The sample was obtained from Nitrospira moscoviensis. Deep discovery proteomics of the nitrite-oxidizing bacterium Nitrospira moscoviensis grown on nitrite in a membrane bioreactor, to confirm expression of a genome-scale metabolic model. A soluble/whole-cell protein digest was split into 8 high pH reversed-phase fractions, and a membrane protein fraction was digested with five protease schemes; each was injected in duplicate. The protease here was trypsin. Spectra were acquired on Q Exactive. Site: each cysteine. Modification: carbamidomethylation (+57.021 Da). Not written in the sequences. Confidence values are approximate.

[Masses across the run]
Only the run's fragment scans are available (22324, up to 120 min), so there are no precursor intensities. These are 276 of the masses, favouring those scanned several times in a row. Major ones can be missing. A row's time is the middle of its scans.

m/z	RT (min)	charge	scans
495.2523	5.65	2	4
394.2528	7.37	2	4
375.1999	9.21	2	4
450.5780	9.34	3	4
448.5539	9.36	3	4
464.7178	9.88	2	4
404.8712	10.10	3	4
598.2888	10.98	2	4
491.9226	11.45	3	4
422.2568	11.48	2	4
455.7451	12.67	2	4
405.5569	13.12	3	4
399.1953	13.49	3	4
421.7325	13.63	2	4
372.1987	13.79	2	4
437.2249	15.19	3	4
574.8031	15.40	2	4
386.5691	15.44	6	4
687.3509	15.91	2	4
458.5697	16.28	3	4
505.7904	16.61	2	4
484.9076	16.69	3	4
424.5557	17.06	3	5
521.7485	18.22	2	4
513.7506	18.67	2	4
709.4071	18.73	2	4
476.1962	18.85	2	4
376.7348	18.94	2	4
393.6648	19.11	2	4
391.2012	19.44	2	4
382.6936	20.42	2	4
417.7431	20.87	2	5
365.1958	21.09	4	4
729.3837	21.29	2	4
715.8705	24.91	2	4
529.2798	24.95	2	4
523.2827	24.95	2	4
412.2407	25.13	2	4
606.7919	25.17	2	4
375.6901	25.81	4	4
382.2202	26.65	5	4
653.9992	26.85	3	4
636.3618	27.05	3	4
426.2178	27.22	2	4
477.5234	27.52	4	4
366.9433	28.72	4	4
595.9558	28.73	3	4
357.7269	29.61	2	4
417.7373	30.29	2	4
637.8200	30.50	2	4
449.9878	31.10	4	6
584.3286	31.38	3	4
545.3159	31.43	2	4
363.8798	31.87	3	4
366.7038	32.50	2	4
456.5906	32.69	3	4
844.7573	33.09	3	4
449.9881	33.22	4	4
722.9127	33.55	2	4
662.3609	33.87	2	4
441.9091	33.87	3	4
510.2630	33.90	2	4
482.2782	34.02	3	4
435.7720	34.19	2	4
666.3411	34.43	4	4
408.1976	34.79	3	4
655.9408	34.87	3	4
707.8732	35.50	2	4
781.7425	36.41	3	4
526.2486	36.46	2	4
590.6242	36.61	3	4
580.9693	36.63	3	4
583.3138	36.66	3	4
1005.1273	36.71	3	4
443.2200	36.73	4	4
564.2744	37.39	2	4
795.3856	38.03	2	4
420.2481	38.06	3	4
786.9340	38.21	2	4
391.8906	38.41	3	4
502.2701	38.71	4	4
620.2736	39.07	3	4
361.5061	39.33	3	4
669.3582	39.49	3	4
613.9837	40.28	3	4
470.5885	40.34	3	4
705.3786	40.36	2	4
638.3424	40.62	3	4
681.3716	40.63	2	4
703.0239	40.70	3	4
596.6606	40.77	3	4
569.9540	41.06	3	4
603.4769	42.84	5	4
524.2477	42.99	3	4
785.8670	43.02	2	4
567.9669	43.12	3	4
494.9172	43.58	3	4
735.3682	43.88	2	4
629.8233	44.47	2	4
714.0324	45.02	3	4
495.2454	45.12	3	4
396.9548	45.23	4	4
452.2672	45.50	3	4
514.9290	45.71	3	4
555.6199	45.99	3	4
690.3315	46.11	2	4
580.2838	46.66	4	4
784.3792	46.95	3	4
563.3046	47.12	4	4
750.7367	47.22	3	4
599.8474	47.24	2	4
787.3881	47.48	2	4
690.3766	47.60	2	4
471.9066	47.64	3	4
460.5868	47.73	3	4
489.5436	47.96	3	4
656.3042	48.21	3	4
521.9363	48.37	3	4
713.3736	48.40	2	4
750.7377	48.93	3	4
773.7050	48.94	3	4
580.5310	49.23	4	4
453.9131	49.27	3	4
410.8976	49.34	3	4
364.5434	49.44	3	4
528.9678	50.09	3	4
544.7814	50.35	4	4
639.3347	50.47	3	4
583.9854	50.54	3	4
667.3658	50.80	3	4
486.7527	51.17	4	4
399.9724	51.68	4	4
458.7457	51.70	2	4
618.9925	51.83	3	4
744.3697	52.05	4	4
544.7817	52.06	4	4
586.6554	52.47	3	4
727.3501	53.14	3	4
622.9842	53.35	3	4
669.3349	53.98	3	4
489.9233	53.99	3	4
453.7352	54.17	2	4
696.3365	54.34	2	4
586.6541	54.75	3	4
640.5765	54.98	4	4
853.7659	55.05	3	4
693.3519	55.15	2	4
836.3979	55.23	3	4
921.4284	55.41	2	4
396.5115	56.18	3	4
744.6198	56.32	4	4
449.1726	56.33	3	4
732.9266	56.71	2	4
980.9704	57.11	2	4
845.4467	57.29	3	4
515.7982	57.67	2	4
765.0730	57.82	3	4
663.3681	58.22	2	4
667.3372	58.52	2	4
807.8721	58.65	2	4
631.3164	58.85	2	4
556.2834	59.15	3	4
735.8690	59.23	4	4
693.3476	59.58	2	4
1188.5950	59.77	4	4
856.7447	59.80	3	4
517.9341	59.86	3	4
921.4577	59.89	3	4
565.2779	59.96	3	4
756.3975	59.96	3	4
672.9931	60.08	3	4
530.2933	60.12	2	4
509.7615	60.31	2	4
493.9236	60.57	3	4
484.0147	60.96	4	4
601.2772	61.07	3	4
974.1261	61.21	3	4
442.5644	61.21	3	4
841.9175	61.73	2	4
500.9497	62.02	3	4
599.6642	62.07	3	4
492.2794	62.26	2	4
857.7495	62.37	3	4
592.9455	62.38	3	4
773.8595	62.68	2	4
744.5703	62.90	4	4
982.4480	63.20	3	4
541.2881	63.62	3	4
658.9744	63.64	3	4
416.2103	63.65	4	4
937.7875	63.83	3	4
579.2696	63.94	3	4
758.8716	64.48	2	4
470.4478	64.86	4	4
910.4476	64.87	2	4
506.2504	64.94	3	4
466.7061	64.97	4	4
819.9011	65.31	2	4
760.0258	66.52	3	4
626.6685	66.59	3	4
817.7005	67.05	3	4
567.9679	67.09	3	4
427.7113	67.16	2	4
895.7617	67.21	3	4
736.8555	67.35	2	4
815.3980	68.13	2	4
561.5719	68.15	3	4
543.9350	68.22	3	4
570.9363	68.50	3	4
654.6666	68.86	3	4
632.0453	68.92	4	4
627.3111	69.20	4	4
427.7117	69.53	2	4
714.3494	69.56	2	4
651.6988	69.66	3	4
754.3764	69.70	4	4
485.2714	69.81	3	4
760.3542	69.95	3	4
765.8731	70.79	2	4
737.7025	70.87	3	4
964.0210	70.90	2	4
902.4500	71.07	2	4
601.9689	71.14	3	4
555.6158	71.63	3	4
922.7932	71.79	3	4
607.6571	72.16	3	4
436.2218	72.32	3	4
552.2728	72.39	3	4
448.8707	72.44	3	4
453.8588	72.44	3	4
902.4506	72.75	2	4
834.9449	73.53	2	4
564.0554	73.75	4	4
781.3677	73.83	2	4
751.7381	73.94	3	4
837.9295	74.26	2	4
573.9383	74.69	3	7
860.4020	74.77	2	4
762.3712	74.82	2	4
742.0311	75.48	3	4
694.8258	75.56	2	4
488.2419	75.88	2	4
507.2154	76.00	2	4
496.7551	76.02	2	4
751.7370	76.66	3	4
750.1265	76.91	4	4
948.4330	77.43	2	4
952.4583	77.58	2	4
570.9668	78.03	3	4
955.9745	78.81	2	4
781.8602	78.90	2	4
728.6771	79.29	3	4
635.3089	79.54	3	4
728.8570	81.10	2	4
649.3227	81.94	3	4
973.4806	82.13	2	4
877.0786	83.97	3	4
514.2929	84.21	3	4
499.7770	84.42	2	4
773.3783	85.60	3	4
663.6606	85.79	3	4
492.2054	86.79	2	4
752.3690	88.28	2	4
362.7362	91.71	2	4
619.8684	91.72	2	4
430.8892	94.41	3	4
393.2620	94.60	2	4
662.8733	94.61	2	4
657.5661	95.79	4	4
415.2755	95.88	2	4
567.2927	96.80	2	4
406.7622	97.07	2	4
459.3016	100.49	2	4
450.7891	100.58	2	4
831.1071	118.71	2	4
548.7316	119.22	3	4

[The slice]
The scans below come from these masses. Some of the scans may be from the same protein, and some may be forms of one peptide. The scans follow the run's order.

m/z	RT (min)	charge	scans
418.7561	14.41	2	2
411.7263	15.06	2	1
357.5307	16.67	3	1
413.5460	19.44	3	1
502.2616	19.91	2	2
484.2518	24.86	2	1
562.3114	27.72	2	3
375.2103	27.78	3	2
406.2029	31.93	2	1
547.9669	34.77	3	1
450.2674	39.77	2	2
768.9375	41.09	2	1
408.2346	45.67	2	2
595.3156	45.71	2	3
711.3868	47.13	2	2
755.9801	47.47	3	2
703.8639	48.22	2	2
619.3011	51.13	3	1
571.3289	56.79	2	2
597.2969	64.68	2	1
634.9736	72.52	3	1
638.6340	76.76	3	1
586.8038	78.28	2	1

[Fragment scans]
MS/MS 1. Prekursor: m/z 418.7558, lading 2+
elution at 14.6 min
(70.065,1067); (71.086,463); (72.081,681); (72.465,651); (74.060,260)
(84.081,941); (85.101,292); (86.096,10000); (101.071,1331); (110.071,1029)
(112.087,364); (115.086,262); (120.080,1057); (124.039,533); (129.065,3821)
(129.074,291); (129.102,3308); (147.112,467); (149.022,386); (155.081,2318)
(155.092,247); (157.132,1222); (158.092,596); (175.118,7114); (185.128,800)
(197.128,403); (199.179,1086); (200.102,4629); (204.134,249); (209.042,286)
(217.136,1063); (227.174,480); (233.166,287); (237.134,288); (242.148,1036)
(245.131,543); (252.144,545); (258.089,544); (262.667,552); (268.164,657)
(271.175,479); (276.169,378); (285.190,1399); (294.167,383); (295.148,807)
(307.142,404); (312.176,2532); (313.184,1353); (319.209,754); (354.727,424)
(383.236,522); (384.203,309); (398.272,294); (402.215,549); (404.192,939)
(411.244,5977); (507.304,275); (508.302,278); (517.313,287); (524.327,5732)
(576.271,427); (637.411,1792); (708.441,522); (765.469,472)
What each peak is: 175.118 is y1 +R | 312.176 is y2 +H | 411.244 is y3 +V | 524.327 is y4 +L | 262.667 is y4(2+) | 637.411 is y5 +L | 319.209 is y5(2+) | 708.441 is y6 +A | 354.727 is y6(2+) | 765.469 is y7 +G | 383.236 is y7(2+) | 129.065 is b2 +AG | 200.102 is b3 +A | 313.184 is b4 +L | 158.092 is y1-NH3 | 294.167 is y2-H2O | 295.148 is y2-NH3 | 507.304 is y4-NH3 | 101.071 is a2 | 285.190 is a4 | 157.132 is internal-AL-CO | 185.128 is internal-AL | 199.179 is internal-LL-CO | 227.174 is internal-LL | 237.134 is internal-VH | 242.148 is internal-GAL | 72.081 is Imm-V | 86.096 is Imm-L/I | 110.071 is Imm-H | 112.087 is Imm-R-NH3
Candidates, best first: {"AGALLVHR": 0.99}

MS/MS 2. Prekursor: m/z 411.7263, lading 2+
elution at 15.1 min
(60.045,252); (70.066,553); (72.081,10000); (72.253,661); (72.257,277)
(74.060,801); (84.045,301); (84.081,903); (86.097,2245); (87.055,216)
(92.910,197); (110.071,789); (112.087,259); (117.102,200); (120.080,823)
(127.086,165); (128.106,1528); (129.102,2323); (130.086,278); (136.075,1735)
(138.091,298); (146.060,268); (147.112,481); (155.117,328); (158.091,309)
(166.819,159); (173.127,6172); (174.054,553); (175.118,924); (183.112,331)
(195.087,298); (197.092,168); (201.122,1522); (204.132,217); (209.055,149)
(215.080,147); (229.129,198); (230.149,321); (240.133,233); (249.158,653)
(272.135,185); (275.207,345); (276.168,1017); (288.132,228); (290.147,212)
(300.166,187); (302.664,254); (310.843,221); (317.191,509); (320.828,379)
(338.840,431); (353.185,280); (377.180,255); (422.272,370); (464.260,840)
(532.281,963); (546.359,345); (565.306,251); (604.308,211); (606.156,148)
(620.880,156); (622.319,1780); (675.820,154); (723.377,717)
What each peak is: 175.118 is y1 +R | 317.191 is y3 +AA | 464.260 is y4 +F | 565.306 is y5 +T | 723.377 is y7 +TG | 201.122 is b2 +VT | 158.091 is y1-NH3 | 229.129 is y2-NH3 | 300.166 is y3-NH3 | 302.664 is y6-H2O(2+) | 353.185 is y7-H2O(2+) | 183.112 is b2-H2O | 240.133 is b3-H2O | 173.127 is a2 | 230.149 is a3 | 290.147 is internal-FAA | 377.180 is internal-GTFA | 72.081 is Imm-V | 74.060 is Imm-T | 112.087 is Imm-R-NH3 | 120.080 is Imm-F
Candidates, best first: {"VTGTFAAR": 0.99}

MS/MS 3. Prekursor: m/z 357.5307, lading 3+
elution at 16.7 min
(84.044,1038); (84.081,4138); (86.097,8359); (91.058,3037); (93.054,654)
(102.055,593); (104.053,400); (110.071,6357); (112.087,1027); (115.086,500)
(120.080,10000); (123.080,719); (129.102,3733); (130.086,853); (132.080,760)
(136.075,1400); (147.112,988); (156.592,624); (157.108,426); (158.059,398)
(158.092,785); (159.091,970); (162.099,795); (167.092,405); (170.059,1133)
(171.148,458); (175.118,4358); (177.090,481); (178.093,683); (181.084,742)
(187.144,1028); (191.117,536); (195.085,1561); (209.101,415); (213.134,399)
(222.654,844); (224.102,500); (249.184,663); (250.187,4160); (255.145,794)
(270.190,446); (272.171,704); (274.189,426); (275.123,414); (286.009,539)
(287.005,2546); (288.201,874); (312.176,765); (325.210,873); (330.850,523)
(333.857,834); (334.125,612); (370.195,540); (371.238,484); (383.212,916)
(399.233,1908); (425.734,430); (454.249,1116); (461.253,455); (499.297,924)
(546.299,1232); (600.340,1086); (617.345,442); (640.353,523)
What each peak is: 175.118 is y1 +R | 312.176 is y2 +H | 156.592 is y2(2+) | 383.212 is y3 +A | 454.249 is y4 +A | 270.190 is b2 +RI | 399.233 is b3 +E | 546.299 is b4 +F | 157.108 is y1-H2O | 158.092 is y1-NH3 | 191.117 is b3-H2O(2+) | 371.238 is a3 | 209.101 is internal-AH | 84.044 is Imm-E-H2O | 86.097 is Imm-L/I | 102.055 is Imm-E | 110.071 is Imm-H | 112.087 is Imm-R-NH3 | 120.080 is Imm-F
Candidates, best first: {"RIEFAAAHR": 0.99}

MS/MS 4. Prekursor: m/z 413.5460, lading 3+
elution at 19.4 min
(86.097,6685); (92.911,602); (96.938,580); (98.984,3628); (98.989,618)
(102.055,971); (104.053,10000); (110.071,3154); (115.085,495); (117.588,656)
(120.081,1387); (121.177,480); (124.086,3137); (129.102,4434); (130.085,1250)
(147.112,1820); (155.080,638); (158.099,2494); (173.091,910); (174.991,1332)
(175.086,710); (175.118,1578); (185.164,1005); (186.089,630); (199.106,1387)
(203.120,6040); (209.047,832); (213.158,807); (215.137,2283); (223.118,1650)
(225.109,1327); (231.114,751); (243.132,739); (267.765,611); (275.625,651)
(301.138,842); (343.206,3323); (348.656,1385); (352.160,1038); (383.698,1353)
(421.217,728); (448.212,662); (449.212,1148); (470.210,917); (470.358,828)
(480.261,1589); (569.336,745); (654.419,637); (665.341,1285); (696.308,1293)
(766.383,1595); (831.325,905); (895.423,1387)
What each peak is: 175.118 is y1 +R | 343.206 is y3 +PA | 480.261 is y4 +H | 665.341 is y6 +GQ | 766.383 is y7 +T | 383.698 is y7(2+) | 895.423 is y8 +E | 448.212 is y8(2+) | 231.114 is b2 +MV | 203.120 is a2 | 185.164 is internal-VL-CO | 213.158 is internal-VL | 215.137 is internal-LE-CO | 243.132 is internal-LE | 86.097 is Imm-L/I | 102.055 is Imm-E | 104.053 is Imm-M | 110.071 is Imm-H
Candidates, best first: {"MVLETGQHPAR": 0.99}

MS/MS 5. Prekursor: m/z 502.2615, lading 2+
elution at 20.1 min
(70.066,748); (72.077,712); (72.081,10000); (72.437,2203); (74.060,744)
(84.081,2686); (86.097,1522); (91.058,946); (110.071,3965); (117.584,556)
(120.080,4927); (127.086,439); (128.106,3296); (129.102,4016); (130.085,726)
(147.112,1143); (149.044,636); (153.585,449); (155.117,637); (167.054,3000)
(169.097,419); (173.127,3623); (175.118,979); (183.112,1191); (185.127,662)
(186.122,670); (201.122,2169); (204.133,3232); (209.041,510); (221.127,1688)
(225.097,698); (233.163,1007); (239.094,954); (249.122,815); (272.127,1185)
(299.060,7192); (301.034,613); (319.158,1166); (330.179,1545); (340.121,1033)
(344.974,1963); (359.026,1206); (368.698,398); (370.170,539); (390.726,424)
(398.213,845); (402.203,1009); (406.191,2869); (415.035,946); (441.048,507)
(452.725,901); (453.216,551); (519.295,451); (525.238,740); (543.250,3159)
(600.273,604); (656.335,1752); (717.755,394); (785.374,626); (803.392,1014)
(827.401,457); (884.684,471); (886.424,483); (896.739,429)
What each peak is: 147.112 is y1 +K | 204.133 is y2 +G | 319.158 is y3 +N(+0.98) | 406.191 is y4 +S | 543.250 is y5 +H | 272.127 is y5(2+) | 656.335 is y6 +L | 803.392 is y7 +F | 402.203 is y7(2+) | 452.725 is y8(2+) +T | 201.122 is b2 +VT | 129.102 is y1-H2O | 130.085 is y1-NH3 | 186.122 is y2-H2O | 525.238 is y5-H2O | 886.424 is y8-H2O | 183.112 is b2-H2O | 330.179 is b3-H2O | 173.127 is a2 | 221.127 is internal-TF-CO | 225.097 is internal-HS | 249.122 is internal-TF | 340.121 is internal-HSN(+0.98) | 398.213 is internal-FLH | 72.081 is Imm-V | 74.060 is Imm-T | 84.081 is Imm-K-NH3 | 86.097 is Imm-L/I | 110.071 is Imm-H | 120.080 is Imm-F
Candidates, best first: {"VTFLHSN(+0.98)GK": 0.99}

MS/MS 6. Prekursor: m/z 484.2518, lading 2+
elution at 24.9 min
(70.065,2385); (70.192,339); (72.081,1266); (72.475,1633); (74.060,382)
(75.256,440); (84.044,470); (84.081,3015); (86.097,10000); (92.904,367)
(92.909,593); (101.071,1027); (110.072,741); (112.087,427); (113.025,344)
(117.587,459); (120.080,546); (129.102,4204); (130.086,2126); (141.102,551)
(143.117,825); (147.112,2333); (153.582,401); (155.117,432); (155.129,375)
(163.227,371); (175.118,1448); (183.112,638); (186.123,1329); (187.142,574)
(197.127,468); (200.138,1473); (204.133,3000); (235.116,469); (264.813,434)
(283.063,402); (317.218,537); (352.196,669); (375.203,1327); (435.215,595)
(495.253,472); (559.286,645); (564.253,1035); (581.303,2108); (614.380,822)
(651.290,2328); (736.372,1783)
What each peak is: 147.112 is y1 +K | 204.133 is y2 +G | 317.218 is y3 +I | 435.215 is b3 +RMF | 564.253 is b4 +E | 651.290 is b5 +S | 129.102 is y1-H2O | 130.086 is y1-NH3 | 186.123 is y2-H2O | 84.044 is Imm-E-H2O | 84.081 is Imm-K-NH3 | 86.097 is Imm-L/I | 112.087 is Imm-R-NH3 | 120.080 is Imm-F
Candidates, best first: {"RMFESIGK": 0.99}

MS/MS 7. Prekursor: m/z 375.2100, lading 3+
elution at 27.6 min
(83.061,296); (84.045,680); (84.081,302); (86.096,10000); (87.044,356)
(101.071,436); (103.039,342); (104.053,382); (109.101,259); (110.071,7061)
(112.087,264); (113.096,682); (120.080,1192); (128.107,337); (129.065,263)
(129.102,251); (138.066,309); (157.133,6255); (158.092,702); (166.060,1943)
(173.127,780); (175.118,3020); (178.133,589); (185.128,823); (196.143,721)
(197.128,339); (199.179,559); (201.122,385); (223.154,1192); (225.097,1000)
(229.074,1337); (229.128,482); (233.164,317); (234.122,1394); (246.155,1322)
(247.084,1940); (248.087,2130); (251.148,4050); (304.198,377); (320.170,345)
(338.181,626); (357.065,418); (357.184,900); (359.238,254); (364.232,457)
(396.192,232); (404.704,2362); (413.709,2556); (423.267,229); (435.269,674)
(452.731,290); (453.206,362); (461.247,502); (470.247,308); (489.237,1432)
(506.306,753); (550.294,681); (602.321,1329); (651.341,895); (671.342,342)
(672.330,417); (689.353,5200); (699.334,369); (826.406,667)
What each peak is: 175.118 is y1 +R | 246.155 is y2 +A | 489.237 is y4 +DQ | 602.321 is y5 +I | 689.353 is y6 +S | 826.406 is y7 +H | 413.709 is y7(2+) | 470.247 is y8(2+) +L | 185.128 is b2 +AL | 435.269 is b4 +LH | 158.092 is y1-NH3 | 229.128 is y2-NH3 | 357.184 is y3-NH3 | 671.342 is y6-H2O | 672.330 is y6-NH3 | 404.704 is y7-H2O(2+) | 461.247 is y8-H2O(2+) | 157.133 is a2 | 173.127 is internal-SI-CO | 201.122 is internal-SI | 223.154 is internal-LH-CO | 225.097 is internal-HS | 251.148 is internal-LH | 320.170 is internal-LHS-H2O | 338.181 is internal-LHS | 364.232 is internal-LLH | 453.206 is internal-HSID | 84.045 is Imm-Q-NH3 | 86.096 is Imm-L/I | 101.071 is Imm-Q | 110.071 is Imm-H | 112.087 is Imm-R-NH3
Candidates, best first: {"ALLHSIDQAR": 0.99}

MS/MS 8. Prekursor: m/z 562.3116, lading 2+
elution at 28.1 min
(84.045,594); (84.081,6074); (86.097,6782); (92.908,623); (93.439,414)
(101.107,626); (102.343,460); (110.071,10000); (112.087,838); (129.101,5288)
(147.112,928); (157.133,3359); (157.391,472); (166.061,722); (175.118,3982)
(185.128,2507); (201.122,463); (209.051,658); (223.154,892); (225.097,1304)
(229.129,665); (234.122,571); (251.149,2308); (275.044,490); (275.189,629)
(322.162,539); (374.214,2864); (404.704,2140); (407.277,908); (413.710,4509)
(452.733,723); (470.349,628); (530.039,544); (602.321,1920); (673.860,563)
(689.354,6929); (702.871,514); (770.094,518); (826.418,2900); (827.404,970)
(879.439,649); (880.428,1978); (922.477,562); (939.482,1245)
The same neutral mass as scan 7, at another charge. Shared peaks include that scan's b2, y1, y5, y6, y7 and y7(2+).
What each peak is: 175.118 is y1 +R | 374.214 is y3 +QA | 602.321 is y5 +ID | 689.354 is y6 +S | 826.418 is y7 +H | 413.710 is y7(2+) | 185.128 is b2 +AL | 229.129 is y2-NH3 | 404.704 is y7-H2O(2+) | 922.477 is y8-NH3 | 157.133 is a2 | 201.122 is internal-SI | 223.154 is internal-LH-CO | 225.097 is internal-HS | 251.149 is internal-LH | 84.045 is Imm-Q-NH3 | 86.097 is Imm-L/I | 110.071 is Imm-H | 112.087 is Imm-R-NH3
Candidates, best first: {"ALLHSIDQAR": 0.99}

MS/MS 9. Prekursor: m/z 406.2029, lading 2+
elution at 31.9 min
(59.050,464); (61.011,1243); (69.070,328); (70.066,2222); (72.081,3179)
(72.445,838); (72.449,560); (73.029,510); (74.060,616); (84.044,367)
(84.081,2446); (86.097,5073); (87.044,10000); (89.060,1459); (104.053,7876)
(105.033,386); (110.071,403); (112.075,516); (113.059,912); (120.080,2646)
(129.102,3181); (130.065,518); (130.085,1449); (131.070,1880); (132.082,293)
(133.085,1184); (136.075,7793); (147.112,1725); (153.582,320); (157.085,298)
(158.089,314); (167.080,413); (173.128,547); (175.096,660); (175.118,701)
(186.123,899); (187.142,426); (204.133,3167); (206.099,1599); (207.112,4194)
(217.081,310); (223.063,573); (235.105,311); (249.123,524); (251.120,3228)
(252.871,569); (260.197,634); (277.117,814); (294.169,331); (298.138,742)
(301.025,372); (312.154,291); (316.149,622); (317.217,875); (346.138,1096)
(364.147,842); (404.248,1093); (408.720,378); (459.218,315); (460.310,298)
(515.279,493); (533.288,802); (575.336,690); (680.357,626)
Relative to scan 6, the neutral mass is about 156.10 Da lighter. Shared peaks include scan 6's y1, y2 and y3.
What each peak is: 147.112 is y1 +K | 204.133 is y2 +G | 317.217 is y3 +I | 404.248 is y4 +S | 533.288 is y5 +E | 680.357 is y6 +F | 129.102 is y1-H2O | 130.085 is y1-NH3 | 186.123 is y2-H2O | 515.279 is y5-H2O | 251.120 is a2 | 346.138 is internal-FES-H2O | 364.147 is internal-FES | 84.044 is Imm-E-H2O | 84.081 is Imm-K-NH3 | 86.097 is Imm-L/I | 104.053 is Imm-M | 120.080 is Imm-F
Candidates, best first: {"MFESIGK": 0.99}

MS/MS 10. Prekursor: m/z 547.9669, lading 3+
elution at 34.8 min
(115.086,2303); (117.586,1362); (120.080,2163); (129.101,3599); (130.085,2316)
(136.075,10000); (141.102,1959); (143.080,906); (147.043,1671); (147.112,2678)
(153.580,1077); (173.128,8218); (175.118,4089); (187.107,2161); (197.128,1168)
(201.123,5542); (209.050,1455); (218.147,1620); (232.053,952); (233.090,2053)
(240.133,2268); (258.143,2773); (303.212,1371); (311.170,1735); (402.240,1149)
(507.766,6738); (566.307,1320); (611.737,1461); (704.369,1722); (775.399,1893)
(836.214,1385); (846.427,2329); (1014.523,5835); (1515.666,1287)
What each peak is: 175.118 is y1 +R | 303.212 is y2 +K | 704.369 is y6 | 775.399 is y7 +A | 846.427 is y8 +A | 1014.523 is y10 +PA | 507.766 is y10(2+) | 201.123 is b2 +SL | 173.128 is a2 | 115.086 is internal-AA-CO | 143.080 is internal-AA | 187.107 is internal-VS | 240.133 is internal-AAP | 258.143 is internal-EK | 311.170 is internal-AAPA
Candidates, best first: {"SLVSVAAPAAAGQSEKR": 0.90}

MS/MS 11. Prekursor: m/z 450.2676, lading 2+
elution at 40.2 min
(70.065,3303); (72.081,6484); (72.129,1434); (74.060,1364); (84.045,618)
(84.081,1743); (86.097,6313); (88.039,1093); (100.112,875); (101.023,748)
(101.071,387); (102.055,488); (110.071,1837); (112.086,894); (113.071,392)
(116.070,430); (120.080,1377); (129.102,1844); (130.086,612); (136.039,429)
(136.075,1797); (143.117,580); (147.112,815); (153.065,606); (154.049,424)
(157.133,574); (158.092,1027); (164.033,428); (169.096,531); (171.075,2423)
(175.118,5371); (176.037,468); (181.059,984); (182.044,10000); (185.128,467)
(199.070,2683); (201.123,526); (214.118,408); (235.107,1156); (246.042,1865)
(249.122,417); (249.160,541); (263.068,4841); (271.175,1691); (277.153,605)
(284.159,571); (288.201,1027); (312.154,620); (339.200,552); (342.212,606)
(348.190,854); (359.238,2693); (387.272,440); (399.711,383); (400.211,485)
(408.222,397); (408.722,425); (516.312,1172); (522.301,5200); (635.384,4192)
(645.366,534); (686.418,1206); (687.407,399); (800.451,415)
What each peak is: 175.118 is y1 +R | 288.201 is y2 +L | 387.272 is y3 +V | 516.312 is y4 +E | 686.418 is y6 +GL | 800.451 is y7 +N | 214.118 is b2 +VN | 158.092 is y1-NH3 | 271.175 is y2-NH3 | 72.081 is Imm-V | 84.045 is Imm-E-H2O | 86.097 is Imm-L/I | 102.055 is Imm-E | 112.086 is Imm-R-NH3
Candidates, best first: {"VNGLEVLR": 0.99}

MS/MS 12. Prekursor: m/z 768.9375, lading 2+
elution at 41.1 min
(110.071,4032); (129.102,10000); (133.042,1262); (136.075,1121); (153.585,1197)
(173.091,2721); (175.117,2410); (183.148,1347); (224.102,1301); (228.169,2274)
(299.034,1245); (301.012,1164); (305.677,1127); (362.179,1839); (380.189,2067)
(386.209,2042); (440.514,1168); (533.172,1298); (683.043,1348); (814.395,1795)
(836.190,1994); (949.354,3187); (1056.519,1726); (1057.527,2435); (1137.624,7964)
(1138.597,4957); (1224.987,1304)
What each peak is: 175.117 is y1 +R | 386.209 is y3 +NP | 814.395 is y7 | 1137.624 is y10 +PIL | 173.091 is b2 +TA
Candidates, best first: {"TAVKPILLAEDNPR": 0.90}

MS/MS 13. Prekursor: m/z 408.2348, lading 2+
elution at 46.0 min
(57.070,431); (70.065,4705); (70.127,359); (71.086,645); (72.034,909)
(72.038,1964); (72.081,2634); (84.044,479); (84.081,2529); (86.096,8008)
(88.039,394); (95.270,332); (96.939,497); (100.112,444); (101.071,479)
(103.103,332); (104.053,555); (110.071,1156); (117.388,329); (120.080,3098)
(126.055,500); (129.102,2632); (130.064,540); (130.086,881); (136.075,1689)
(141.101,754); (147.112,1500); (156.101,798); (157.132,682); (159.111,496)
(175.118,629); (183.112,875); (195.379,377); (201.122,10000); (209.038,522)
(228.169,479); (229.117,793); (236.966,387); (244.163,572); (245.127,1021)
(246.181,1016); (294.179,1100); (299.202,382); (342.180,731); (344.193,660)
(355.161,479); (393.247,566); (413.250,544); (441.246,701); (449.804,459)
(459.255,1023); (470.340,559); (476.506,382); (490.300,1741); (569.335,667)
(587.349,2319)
What each peak is: 147.112 is y1 +K | 246.181 is y2 +V | 393.247 is y3 +F | 490.300 is y4 +P | 587.349 is y5 +P | 294.179 is y5(2+) | 229.117 is b2 +DI | 129.102 is y1-H2O | 130.086 is y1-NH3 | 228.169 is y2-H2O | 88.039 is a1 | 201.122 is a2 | 245.127 is internal-PF | 342.180 is internal-PPF | 344.193 is internal-PFV | 441.246 is internal-PPFV | 70.065 is Imm-P | 72.081 is Imm-V | 84.081 is Imm-K-NH3 | 86.096 is Imm-L/I | 120.080 is Imm-F
Candidates, best first: {"DIPPFVK": 0.99}

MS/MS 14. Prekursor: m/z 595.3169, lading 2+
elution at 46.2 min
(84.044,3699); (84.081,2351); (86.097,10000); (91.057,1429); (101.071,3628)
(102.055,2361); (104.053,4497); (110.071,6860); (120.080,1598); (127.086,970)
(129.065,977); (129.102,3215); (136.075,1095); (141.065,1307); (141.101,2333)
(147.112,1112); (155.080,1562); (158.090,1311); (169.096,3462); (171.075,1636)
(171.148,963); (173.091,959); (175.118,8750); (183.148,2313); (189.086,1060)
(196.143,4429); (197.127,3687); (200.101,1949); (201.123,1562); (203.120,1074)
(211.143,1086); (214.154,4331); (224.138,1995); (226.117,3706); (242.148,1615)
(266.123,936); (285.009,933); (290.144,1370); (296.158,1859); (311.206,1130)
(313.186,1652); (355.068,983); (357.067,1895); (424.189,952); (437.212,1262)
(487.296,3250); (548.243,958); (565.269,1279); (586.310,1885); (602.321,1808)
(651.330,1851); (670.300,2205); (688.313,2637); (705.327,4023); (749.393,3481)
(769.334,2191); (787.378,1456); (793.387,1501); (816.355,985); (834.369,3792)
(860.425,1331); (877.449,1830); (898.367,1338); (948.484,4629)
What each peak is: 175.118 is y1 +R | 487.296 is y4 +QAI | 602.321 is y5 +D | 749.393 is y6 +F | 877.449 is y7 +Q | 948.484 is y8 +A | 242.148 is b2 +QL | 313.186 is b3 +A | 158.090 is y1-NH3 | 860.425 is y7-NH3 | 224.138 is b2-H2O | 296.158 is b3-NH3 | 101.071 is a1 | 214.154 is a2 | 586.310 is parent-H2O(2+) | 84.044 is Imm-Q-NH3 | 86.097 is Imm-L/I | 120.080 is Imm-F
Candidates, best first: {"QLAQFDQAIR": 0.99}

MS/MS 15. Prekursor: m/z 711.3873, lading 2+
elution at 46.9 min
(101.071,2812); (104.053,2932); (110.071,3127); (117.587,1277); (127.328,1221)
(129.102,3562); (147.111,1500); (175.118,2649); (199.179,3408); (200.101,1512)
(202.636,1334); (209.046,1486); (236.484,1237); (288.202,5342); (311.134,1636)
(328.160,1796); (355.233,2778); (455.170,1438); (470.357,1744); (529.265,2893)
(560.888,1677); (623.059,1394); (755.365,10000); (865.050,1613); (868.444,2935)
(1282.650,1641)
What each peak is: 175.118 is y1 +R | 529.265 is y4 +PEQ | 755.365 is y6 +PE | 868.444 is y7 +I | 355.233 is b3 +LIQ | 199.179 is a2 | 328.160 is internal-QAQ | 101.071 is Imm-Q
Candidates, best first: {"LIQAQIPEPEQR": 0.90}

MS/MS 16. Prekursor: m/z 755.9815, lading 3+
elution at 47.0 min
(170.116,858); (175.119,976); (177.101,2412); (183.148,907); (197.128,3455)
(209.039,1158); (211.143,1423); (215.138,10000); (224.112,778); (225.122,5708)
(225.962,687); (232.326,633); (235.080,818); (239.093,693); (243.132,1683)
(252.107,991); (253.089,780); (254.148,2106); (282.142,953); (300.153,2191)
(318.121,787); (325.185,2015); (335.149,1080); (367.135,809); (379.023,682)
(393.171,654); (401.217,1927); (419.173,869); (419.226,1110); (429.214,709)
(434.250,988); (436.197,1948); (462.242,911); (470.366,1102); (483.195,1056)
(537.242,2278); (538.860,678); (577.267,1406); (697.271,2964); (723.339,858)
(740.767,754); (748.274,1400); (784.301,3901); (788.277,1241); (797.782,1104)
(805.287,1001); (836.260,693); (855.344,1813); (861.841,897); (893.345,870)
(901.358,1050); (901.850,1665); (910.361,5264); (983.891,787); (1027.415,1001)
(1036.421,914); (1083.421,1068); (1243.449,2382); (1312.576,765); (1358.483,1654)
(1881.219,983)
What each peak is: 175.119 is y1 +R | 335.149 is y2 +C | 436.197 is y3 +T | 537.242 is y4 +T | 697.271 is y5 +C | 784.301 is y6 +S | 855.344 is y7 +A | 1083.421 is y10 +GGN | 1243.449 is y11 +C | 1358.483 is y12 +D | 748.274 is y13(2+) +H | 805.287 is y14(2+) +N | 861.841 is y15(2+) +L | 910.361 is y16(2+) +P | 983.891 is y17(2+) +F | 243.132 is b2 +EL | 300.153 is b3 +G | 318.121 is y2-NH3 | 419.173 is y3-NH3 | 901.358 is y16-H2O(2+) | 901.850 is y16-NH3(2+) | 225.122 is b2-H2O | 282.142 is b3-H2O | 429.214 is b4-H2O | 215.138 is a2 | 183.148 is internal-PL-CO | 211.143 is internal-PL | 224.112 is internal-NH-CO | 252.107 is internal-NH | 253.089 is internal-HD | 325.185 is internal-PLN | 367.135 is internal-NHD | 462.242 is internal-PLNH | 577.267 is internal-PLNHD
Candidates, best first: {"ELGFPLNHDCGGNASCTTCR": 0.99}

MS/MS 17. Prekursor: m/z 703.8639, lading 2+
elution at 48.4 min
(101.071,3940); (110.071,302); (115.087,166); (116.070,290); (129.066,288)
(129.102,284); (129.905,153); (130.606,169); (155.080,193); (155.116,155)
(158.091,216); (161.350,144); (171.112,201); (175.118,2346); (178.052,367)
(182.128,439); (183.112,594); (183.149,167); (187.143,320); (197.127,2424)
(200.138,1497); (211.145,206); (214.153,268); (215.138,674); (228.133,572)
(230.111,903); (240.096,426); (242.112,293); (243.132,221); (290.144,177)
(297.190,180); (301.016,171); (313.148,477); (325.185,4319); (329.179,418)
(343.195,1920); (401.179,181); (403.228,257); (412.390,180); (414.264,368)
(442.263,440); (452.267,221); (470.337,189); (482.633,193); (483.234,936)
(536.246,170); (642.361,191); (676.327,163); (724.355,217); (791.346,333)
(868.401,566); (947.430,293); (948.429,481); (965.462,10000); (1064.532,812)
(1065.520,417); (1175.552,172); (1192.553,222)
What each peak is: 175.118 is y1 +R | 290.144 is y2 +D | 403.228 is y3 +L | 724.355 is y6 +SAY | 868.401 is y8 +GS | 965.462 is y9 +P | 483.234 is y9(2+) | 1064.532 is y10 +V | 215.138 is b2 +LT | 343.195 is b3 +Q | 442.263 is b4 +V | 158.091 is y1-NH3 | 948.429 is y9-NH3 | 1175.552 is y11-NH3 | 197.127 is b2-H2O | 325.185 is b3-H2O | 187.143 is a2 | 155.080 is internal-PG | 200.138 is internal-QV-CO | 228.133 is internal-QV | 230.111 is internal-TQ | 242.112 is internal-PGS | 329.179 is internal-TQV | 101.071 is Imm-Q
Candidates, best first: {"LTQVPGSSAYLDR": 0.99}

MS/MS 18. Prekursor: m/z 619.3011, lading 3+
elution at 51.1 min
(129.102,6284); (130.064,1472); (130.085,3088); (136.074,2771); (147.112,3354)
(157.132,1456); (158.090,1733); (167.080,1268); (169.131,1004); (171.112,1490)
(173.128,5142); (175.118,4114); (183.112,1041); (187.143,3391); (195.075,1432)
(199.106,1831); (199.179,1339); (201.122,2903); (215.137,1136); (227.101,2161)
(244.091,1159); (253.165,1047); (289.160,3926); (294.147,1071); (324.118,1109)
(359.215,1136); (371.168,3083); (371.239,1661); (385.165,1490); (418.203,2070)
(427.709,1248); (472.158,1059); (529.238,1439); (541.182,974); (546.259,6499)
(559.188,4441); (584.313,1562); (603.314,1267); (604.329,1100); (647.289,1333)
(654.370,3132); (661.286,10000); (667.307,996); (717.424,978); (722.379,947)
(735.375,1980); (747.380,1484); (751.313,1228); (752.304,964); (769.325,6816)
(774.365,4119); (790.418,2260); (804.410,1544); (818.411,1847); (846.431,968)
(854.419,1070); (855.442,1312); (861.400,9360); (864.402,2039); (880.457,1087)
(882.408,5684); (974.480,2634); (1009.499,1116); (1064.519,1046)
What each peak is: 175.118 is y1 +R | 289.160 is y3 +GG | 418.203 is y4 +E | 546.259 is y5 +Q | 661.286 is y6 +D | 774.365 is y7 +I | 861.400 is y8 +S | 974.480 is y9 +I | 472.158 is b4 | 559.188 is b5 +S | 769.325 is b7 +PL | 385.165 is b7(2+) | 882.408 is b8 +L | 158.090 is y1-NH3 | 529.238 is y5-NH3 | 541.182 is b5-H2O | 751.313 is b7-H2O | 864.402 is b8-H2O | 1064.519 is b10-H2O | 854.419 is a8 | 173.128 is internal-IS-CO | 183.112 is internal-IS-H2O | 201.122 is internal-IS | 244.091 is internal-DQ
Candidates, best first: {"CSSHSPLLISIDQEGGR": 0.99}
Probably co-isolated: TLRPWPEEEIREATK (3+, m/z 618.99): 147.112 is y1 | 215.137 is b2 | 371.239 is b3 | 654.370 is b5 | 717.424 is y6 | 880.457 is b7 | 1009.499 is b8

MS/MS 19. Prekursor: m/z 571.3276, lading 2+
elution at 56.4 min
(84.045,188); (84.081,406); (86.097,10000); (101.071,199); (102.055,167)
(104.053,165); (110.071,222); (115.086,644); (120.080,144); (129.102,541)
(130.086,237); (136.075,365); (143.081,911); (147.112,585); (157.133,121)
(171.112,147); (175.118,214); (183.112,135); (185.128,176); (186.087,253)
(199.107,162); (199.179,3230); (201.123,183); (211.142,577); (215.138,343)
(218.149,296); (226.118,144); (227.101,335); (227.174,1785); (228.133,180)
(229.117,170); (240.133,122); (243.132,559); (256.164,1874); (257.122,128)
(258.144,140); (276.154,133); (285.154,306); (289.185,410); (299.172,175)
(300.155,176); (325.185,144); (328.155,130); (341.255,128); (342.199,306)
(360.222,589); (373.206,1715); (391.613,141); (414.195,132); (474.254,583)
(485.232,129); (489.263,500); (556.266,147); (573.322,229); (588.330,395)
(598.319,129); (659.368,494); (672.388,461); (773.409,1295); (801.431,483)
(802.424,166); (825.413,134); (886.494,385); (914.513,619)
What each peak is: 147.112 is y1 +K | 218.149 is y2 +A | 289.185 is y3 +A | 360.222 is y4 +A | 489.263 is y5 +E | 588.330 is y6 +V | 659.368 is y7 +A | 773.409 is y8 +N | 886.494 is y9 +I | 143.081 is b2 +AA | 256.164 is b3 +L | 129.102 is y1-H2O | 130.086 is y1-NH3 | 201.123 is y2-NH3 | 115.086 is a2 | 157.133 is internal-AL-CO | 171.112 is internal-AV | 185.128 is internal-AL | 186.087 is internal-NA | 228.133 is internal-IN | 229.117 is internal-VE | 285.154 is internal-NAV | 299.172 is internal-INA | 300.155 is internal-AVE | 414.195 is internal-NAVE | 84.045 is Imm-E-H2O | 84.081 is Imm-K-NH3 | 86.097 is Imm-L/I | 102.055 is Imm-E
Candidates, best first: {"AALINAVEAAAK": 0.99}
Probably co-isolated: ILLEVVTPEK (2+, m/z 570.84): 227.174 is b2 | 276.154 is y2 | 373.206 is y3 | 474.254 is y4 | 573.322 is y5 | 672.388 is y6 | 801.431 is y7 | 914.513 is y8

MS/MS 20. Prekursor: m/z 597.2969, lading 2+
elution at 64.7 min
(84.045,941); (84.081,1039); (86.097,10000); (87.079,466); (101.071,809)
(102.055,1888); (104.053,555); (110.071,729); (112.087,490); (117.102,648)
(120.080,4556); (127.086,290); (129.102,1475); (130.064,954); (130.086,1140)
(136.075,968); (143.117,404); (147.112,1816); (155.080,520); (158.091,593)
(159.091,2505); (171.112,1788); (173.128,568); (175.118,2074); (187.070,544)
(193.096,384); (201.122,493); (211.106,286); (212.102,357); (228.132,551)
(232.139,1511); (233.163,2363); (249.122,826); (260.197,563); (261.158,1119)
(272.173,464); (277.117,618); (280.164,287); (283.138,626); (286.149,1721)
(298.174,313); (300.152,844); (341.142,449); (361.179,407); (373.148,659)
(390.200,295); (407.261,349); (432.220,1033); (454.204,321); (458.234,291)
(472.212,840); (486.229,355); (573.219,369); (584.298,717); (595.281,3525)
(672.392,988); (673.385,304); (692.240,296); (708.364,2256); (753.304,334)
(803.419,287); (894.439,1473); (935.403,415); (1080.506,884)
What each peak is: 175.118 is y1 +R | 232.139 is y2 +G | 361.179 is y3 +E | 432.220 is y4 +A | 595.281 is y5 +Y | 708.364 is y6 +L | 894.439 is y7 +W | 1080.506 is y9 +GE | 171.112 is b2 +LG | 300.152 is b3 +E | 486.229 is b4 +W | 158.091 is y1-NH3 | 143.117 is a2 | 458.234 is a4 | 187.070 is internal-GE | 373.148 is internal-GEW | 84.045 is Imm-E-H2O | 86.097 is Imm-L/I | 102.055 is Imm-E | 112.087 is Imm-R-NH3 | 136.075 is Imm-Y | 159.091 is Imm-W
Candidates, best first: {"LGEWLYAEGR": 0.99}

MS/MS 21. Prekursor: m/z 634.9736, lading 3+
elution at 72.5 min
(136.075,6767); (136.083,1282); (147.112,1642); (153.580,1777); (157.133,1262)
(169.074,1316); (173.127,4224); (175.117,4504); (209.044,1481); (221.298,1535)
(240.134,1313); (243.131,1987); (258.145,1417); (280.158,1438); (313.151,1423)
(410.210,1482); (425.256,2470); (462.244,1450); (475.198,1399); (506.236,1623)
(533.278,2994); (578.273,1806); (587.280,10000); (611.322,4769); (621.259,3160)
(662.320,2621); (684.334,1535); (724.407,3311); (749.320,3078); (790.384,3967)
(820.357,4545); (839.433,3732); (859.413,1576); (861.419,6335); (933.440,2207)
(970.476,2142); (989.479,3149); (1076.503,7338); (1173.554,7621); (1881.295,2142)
What each peak is: 175.117 is y1 +R | 425.256 is y3 +HL | 611.322 is y5 +GE | 724.407 is y6 +I | 839.433 is y7 +D | 970.476 is y8 +M | 506.236 is b4 | 621.259 is b5 +D | 749.320 is b6 +Q | 820.357 is b7 +A | 933.440 is b8 +L | 533.278 is y9-H2O(2+) | 136.075 is Imm-Y
Candidates, best first: {"RADYDQALMDIGEHLR": 0.99}

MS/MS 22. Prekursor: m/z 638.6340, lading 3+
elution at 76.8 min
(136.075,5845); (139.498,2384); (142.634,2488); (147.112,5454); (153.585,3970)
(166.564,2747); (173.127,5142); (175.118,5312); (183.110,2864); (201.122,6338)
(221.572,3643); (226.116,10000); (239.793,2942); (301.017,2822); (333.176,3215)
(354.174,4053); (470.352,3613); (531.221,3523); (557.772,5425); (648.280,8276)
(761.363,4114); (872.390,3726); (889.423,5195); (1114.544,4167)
What each peak is: no assignments
Candidates, best first: unassigned

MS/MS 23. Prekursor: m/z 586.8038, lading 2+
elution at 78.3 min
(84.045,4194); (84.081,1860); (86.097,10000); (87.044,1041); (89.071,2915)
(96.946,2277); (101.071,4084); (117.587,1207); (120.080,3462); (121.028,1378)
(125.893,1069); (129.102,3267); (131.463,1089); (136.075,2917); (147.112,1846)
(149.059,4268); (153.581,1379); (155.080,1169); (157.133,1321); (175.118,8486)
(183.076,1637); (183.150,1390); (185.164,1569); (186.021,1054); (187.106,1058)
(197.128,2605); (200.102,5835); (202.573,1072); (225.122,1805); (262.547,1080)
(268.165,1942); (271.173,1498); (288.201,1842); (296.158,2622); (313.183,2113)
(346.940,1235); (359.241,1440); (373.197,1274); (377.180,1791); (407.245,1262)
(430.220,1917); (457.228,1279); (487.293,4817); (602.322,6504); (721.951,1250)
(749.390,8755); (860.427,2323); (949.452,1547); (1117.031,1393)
Compared with scan 14, this peptide measures about 17.03 Da lighter. Recurring here: scan 14's y1, y4, y5 and y6. Shifted by that mass: that scan's b2 to 225.122, b3 to 296.158.
What each peak is: 175.118 is y1 +R | 288.201 is y2 +I | 359.241 is y3 +A | 487.293 is y4 +Q | 602.322 is y5 +D | 749.390 is y6 +F | 225.122 is b2 +(-17.03)-QL | 296.158 is b3 +A | 271.173 is y2-NH3 | 860.427 is y7-NH3 | 430.220 is y7-H2O(2+) | 84.045 is a1 | 197.128 is a2 | 268.165 is a3 | 200.102 is internal-AQ | 313.183 is internal-LAQ | 86.097 is Imm-L/I | 101.071 is Imm-Q | 120.080 is Imm-F
Candidates, best first: {"(-17.03)-QLAQFDQAIR": 0.99}

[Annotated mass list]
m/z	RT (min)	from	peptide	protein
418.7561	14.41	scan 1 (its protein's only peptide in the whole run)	AGALLVHR	lpxD (rests on one peptide)
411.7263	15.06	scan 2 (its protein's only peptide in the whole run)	VTGTFAAR	queF (rests on one peptide)
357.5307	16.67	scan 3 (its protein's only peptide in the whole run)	RIEFAAAHR	6-carboxy-5,6,7,8-tetrahydropterin synthase (A0A0K2GIL9) (rests on one peptide)
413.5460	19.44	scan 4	MVLETGQHPAR	proC
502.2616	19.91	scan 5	VTFLHSN(+0.98)GK	fdx
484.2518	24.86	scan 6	RMFESIGK	proC
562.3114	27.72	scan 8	ALLHSIDQAR	nagZ
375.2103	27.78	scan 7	ALLHSIDQAR	nagZ
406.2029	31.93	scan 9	MFESIGK	proC
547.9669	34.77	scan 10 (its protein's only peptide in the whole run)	SLVSVAAPAAAGQSEKR	Helix-hairpin-helix DNA-binding motif class 1 domain-containing protein (A0A0K2GB97) (rests on one peptide)
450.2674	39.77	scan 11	VNGLEVLR	Signal transduction response regulator, receiver domain (A0A0K2G6V8)
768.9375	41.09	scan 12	TAVKPILLAEDNPR	Signal transduction response regulator, receiver domain (A0A0K2G6V8)
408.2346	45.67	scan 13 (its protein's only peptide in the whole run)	DIPPFVK	resA (rests on one peptide)
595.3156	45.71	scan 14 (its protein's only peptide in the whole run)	QLAQFDQAIR	alr (rests on one peptide)
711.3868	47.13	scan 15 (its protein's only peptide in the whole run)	LIQAQIPEPEQR	Putative DeoR-family transcriptional regulator (A0A0K2GI39) (rests on one peptide)
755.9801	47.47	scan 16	ELGFPLNHDCGGNASCTTCR	fdx
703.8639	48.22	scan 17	LTQVPGSSAYLDR	cinA
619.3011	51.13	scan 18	CSSHSPLLISIDQEGGR	nagZ
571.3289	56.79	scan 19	AALINAVEAAAK	proC
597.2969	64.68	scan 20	LGEWLYAEGR	cinA
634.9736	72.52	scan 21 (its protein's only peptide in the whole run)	RADYDQALMDIGEHLR	Coenzyme Q-binding protein COQ10 START domain-containing protein (A0A0K2GHU2) (rests on one peptide)
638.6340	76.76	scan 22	not assigned	-
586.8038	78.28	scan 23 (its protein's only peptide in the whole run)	(-17.03)-QLAQFDQAIR	alr (rests on one peptide)

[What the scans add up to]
- Scans 4, 6, 9 and 19: 4 peptides of Pyrroline-5-carboxylate reductase (proC, A0A0K2G8X8). These scans cover residues 153-160, 218-228 and 254-265 of its 272 residues.
- Scans 5 and 16: 2 peptides of 2Fe-2S ferredoxin (fdx, A0A0K2GIL7). These scans cover residues 4-12 and 28-47 of its 115 residues.
- Scans 7, 8 and 18: 2 peptides of Beta-N-acetylglucosaminidase (nagZ, A0A0K2G6R4). These scans cover residues 60-76 and 350-359 of its 367 residues.
- Scans 11 and 12: 2 peptides of Signal transduction response regulator, receiver domain (NITMOv2_0154, A0A0K2G6V8). These scans cover residues 2-15 and 72-79 of its 151 residues.
- Scans 17 and 20: 2 peptides of CinA-like protein (cinA, A0A0K2GDC1). These scans cover residues 260-269 and 302-314 of its 430 residues.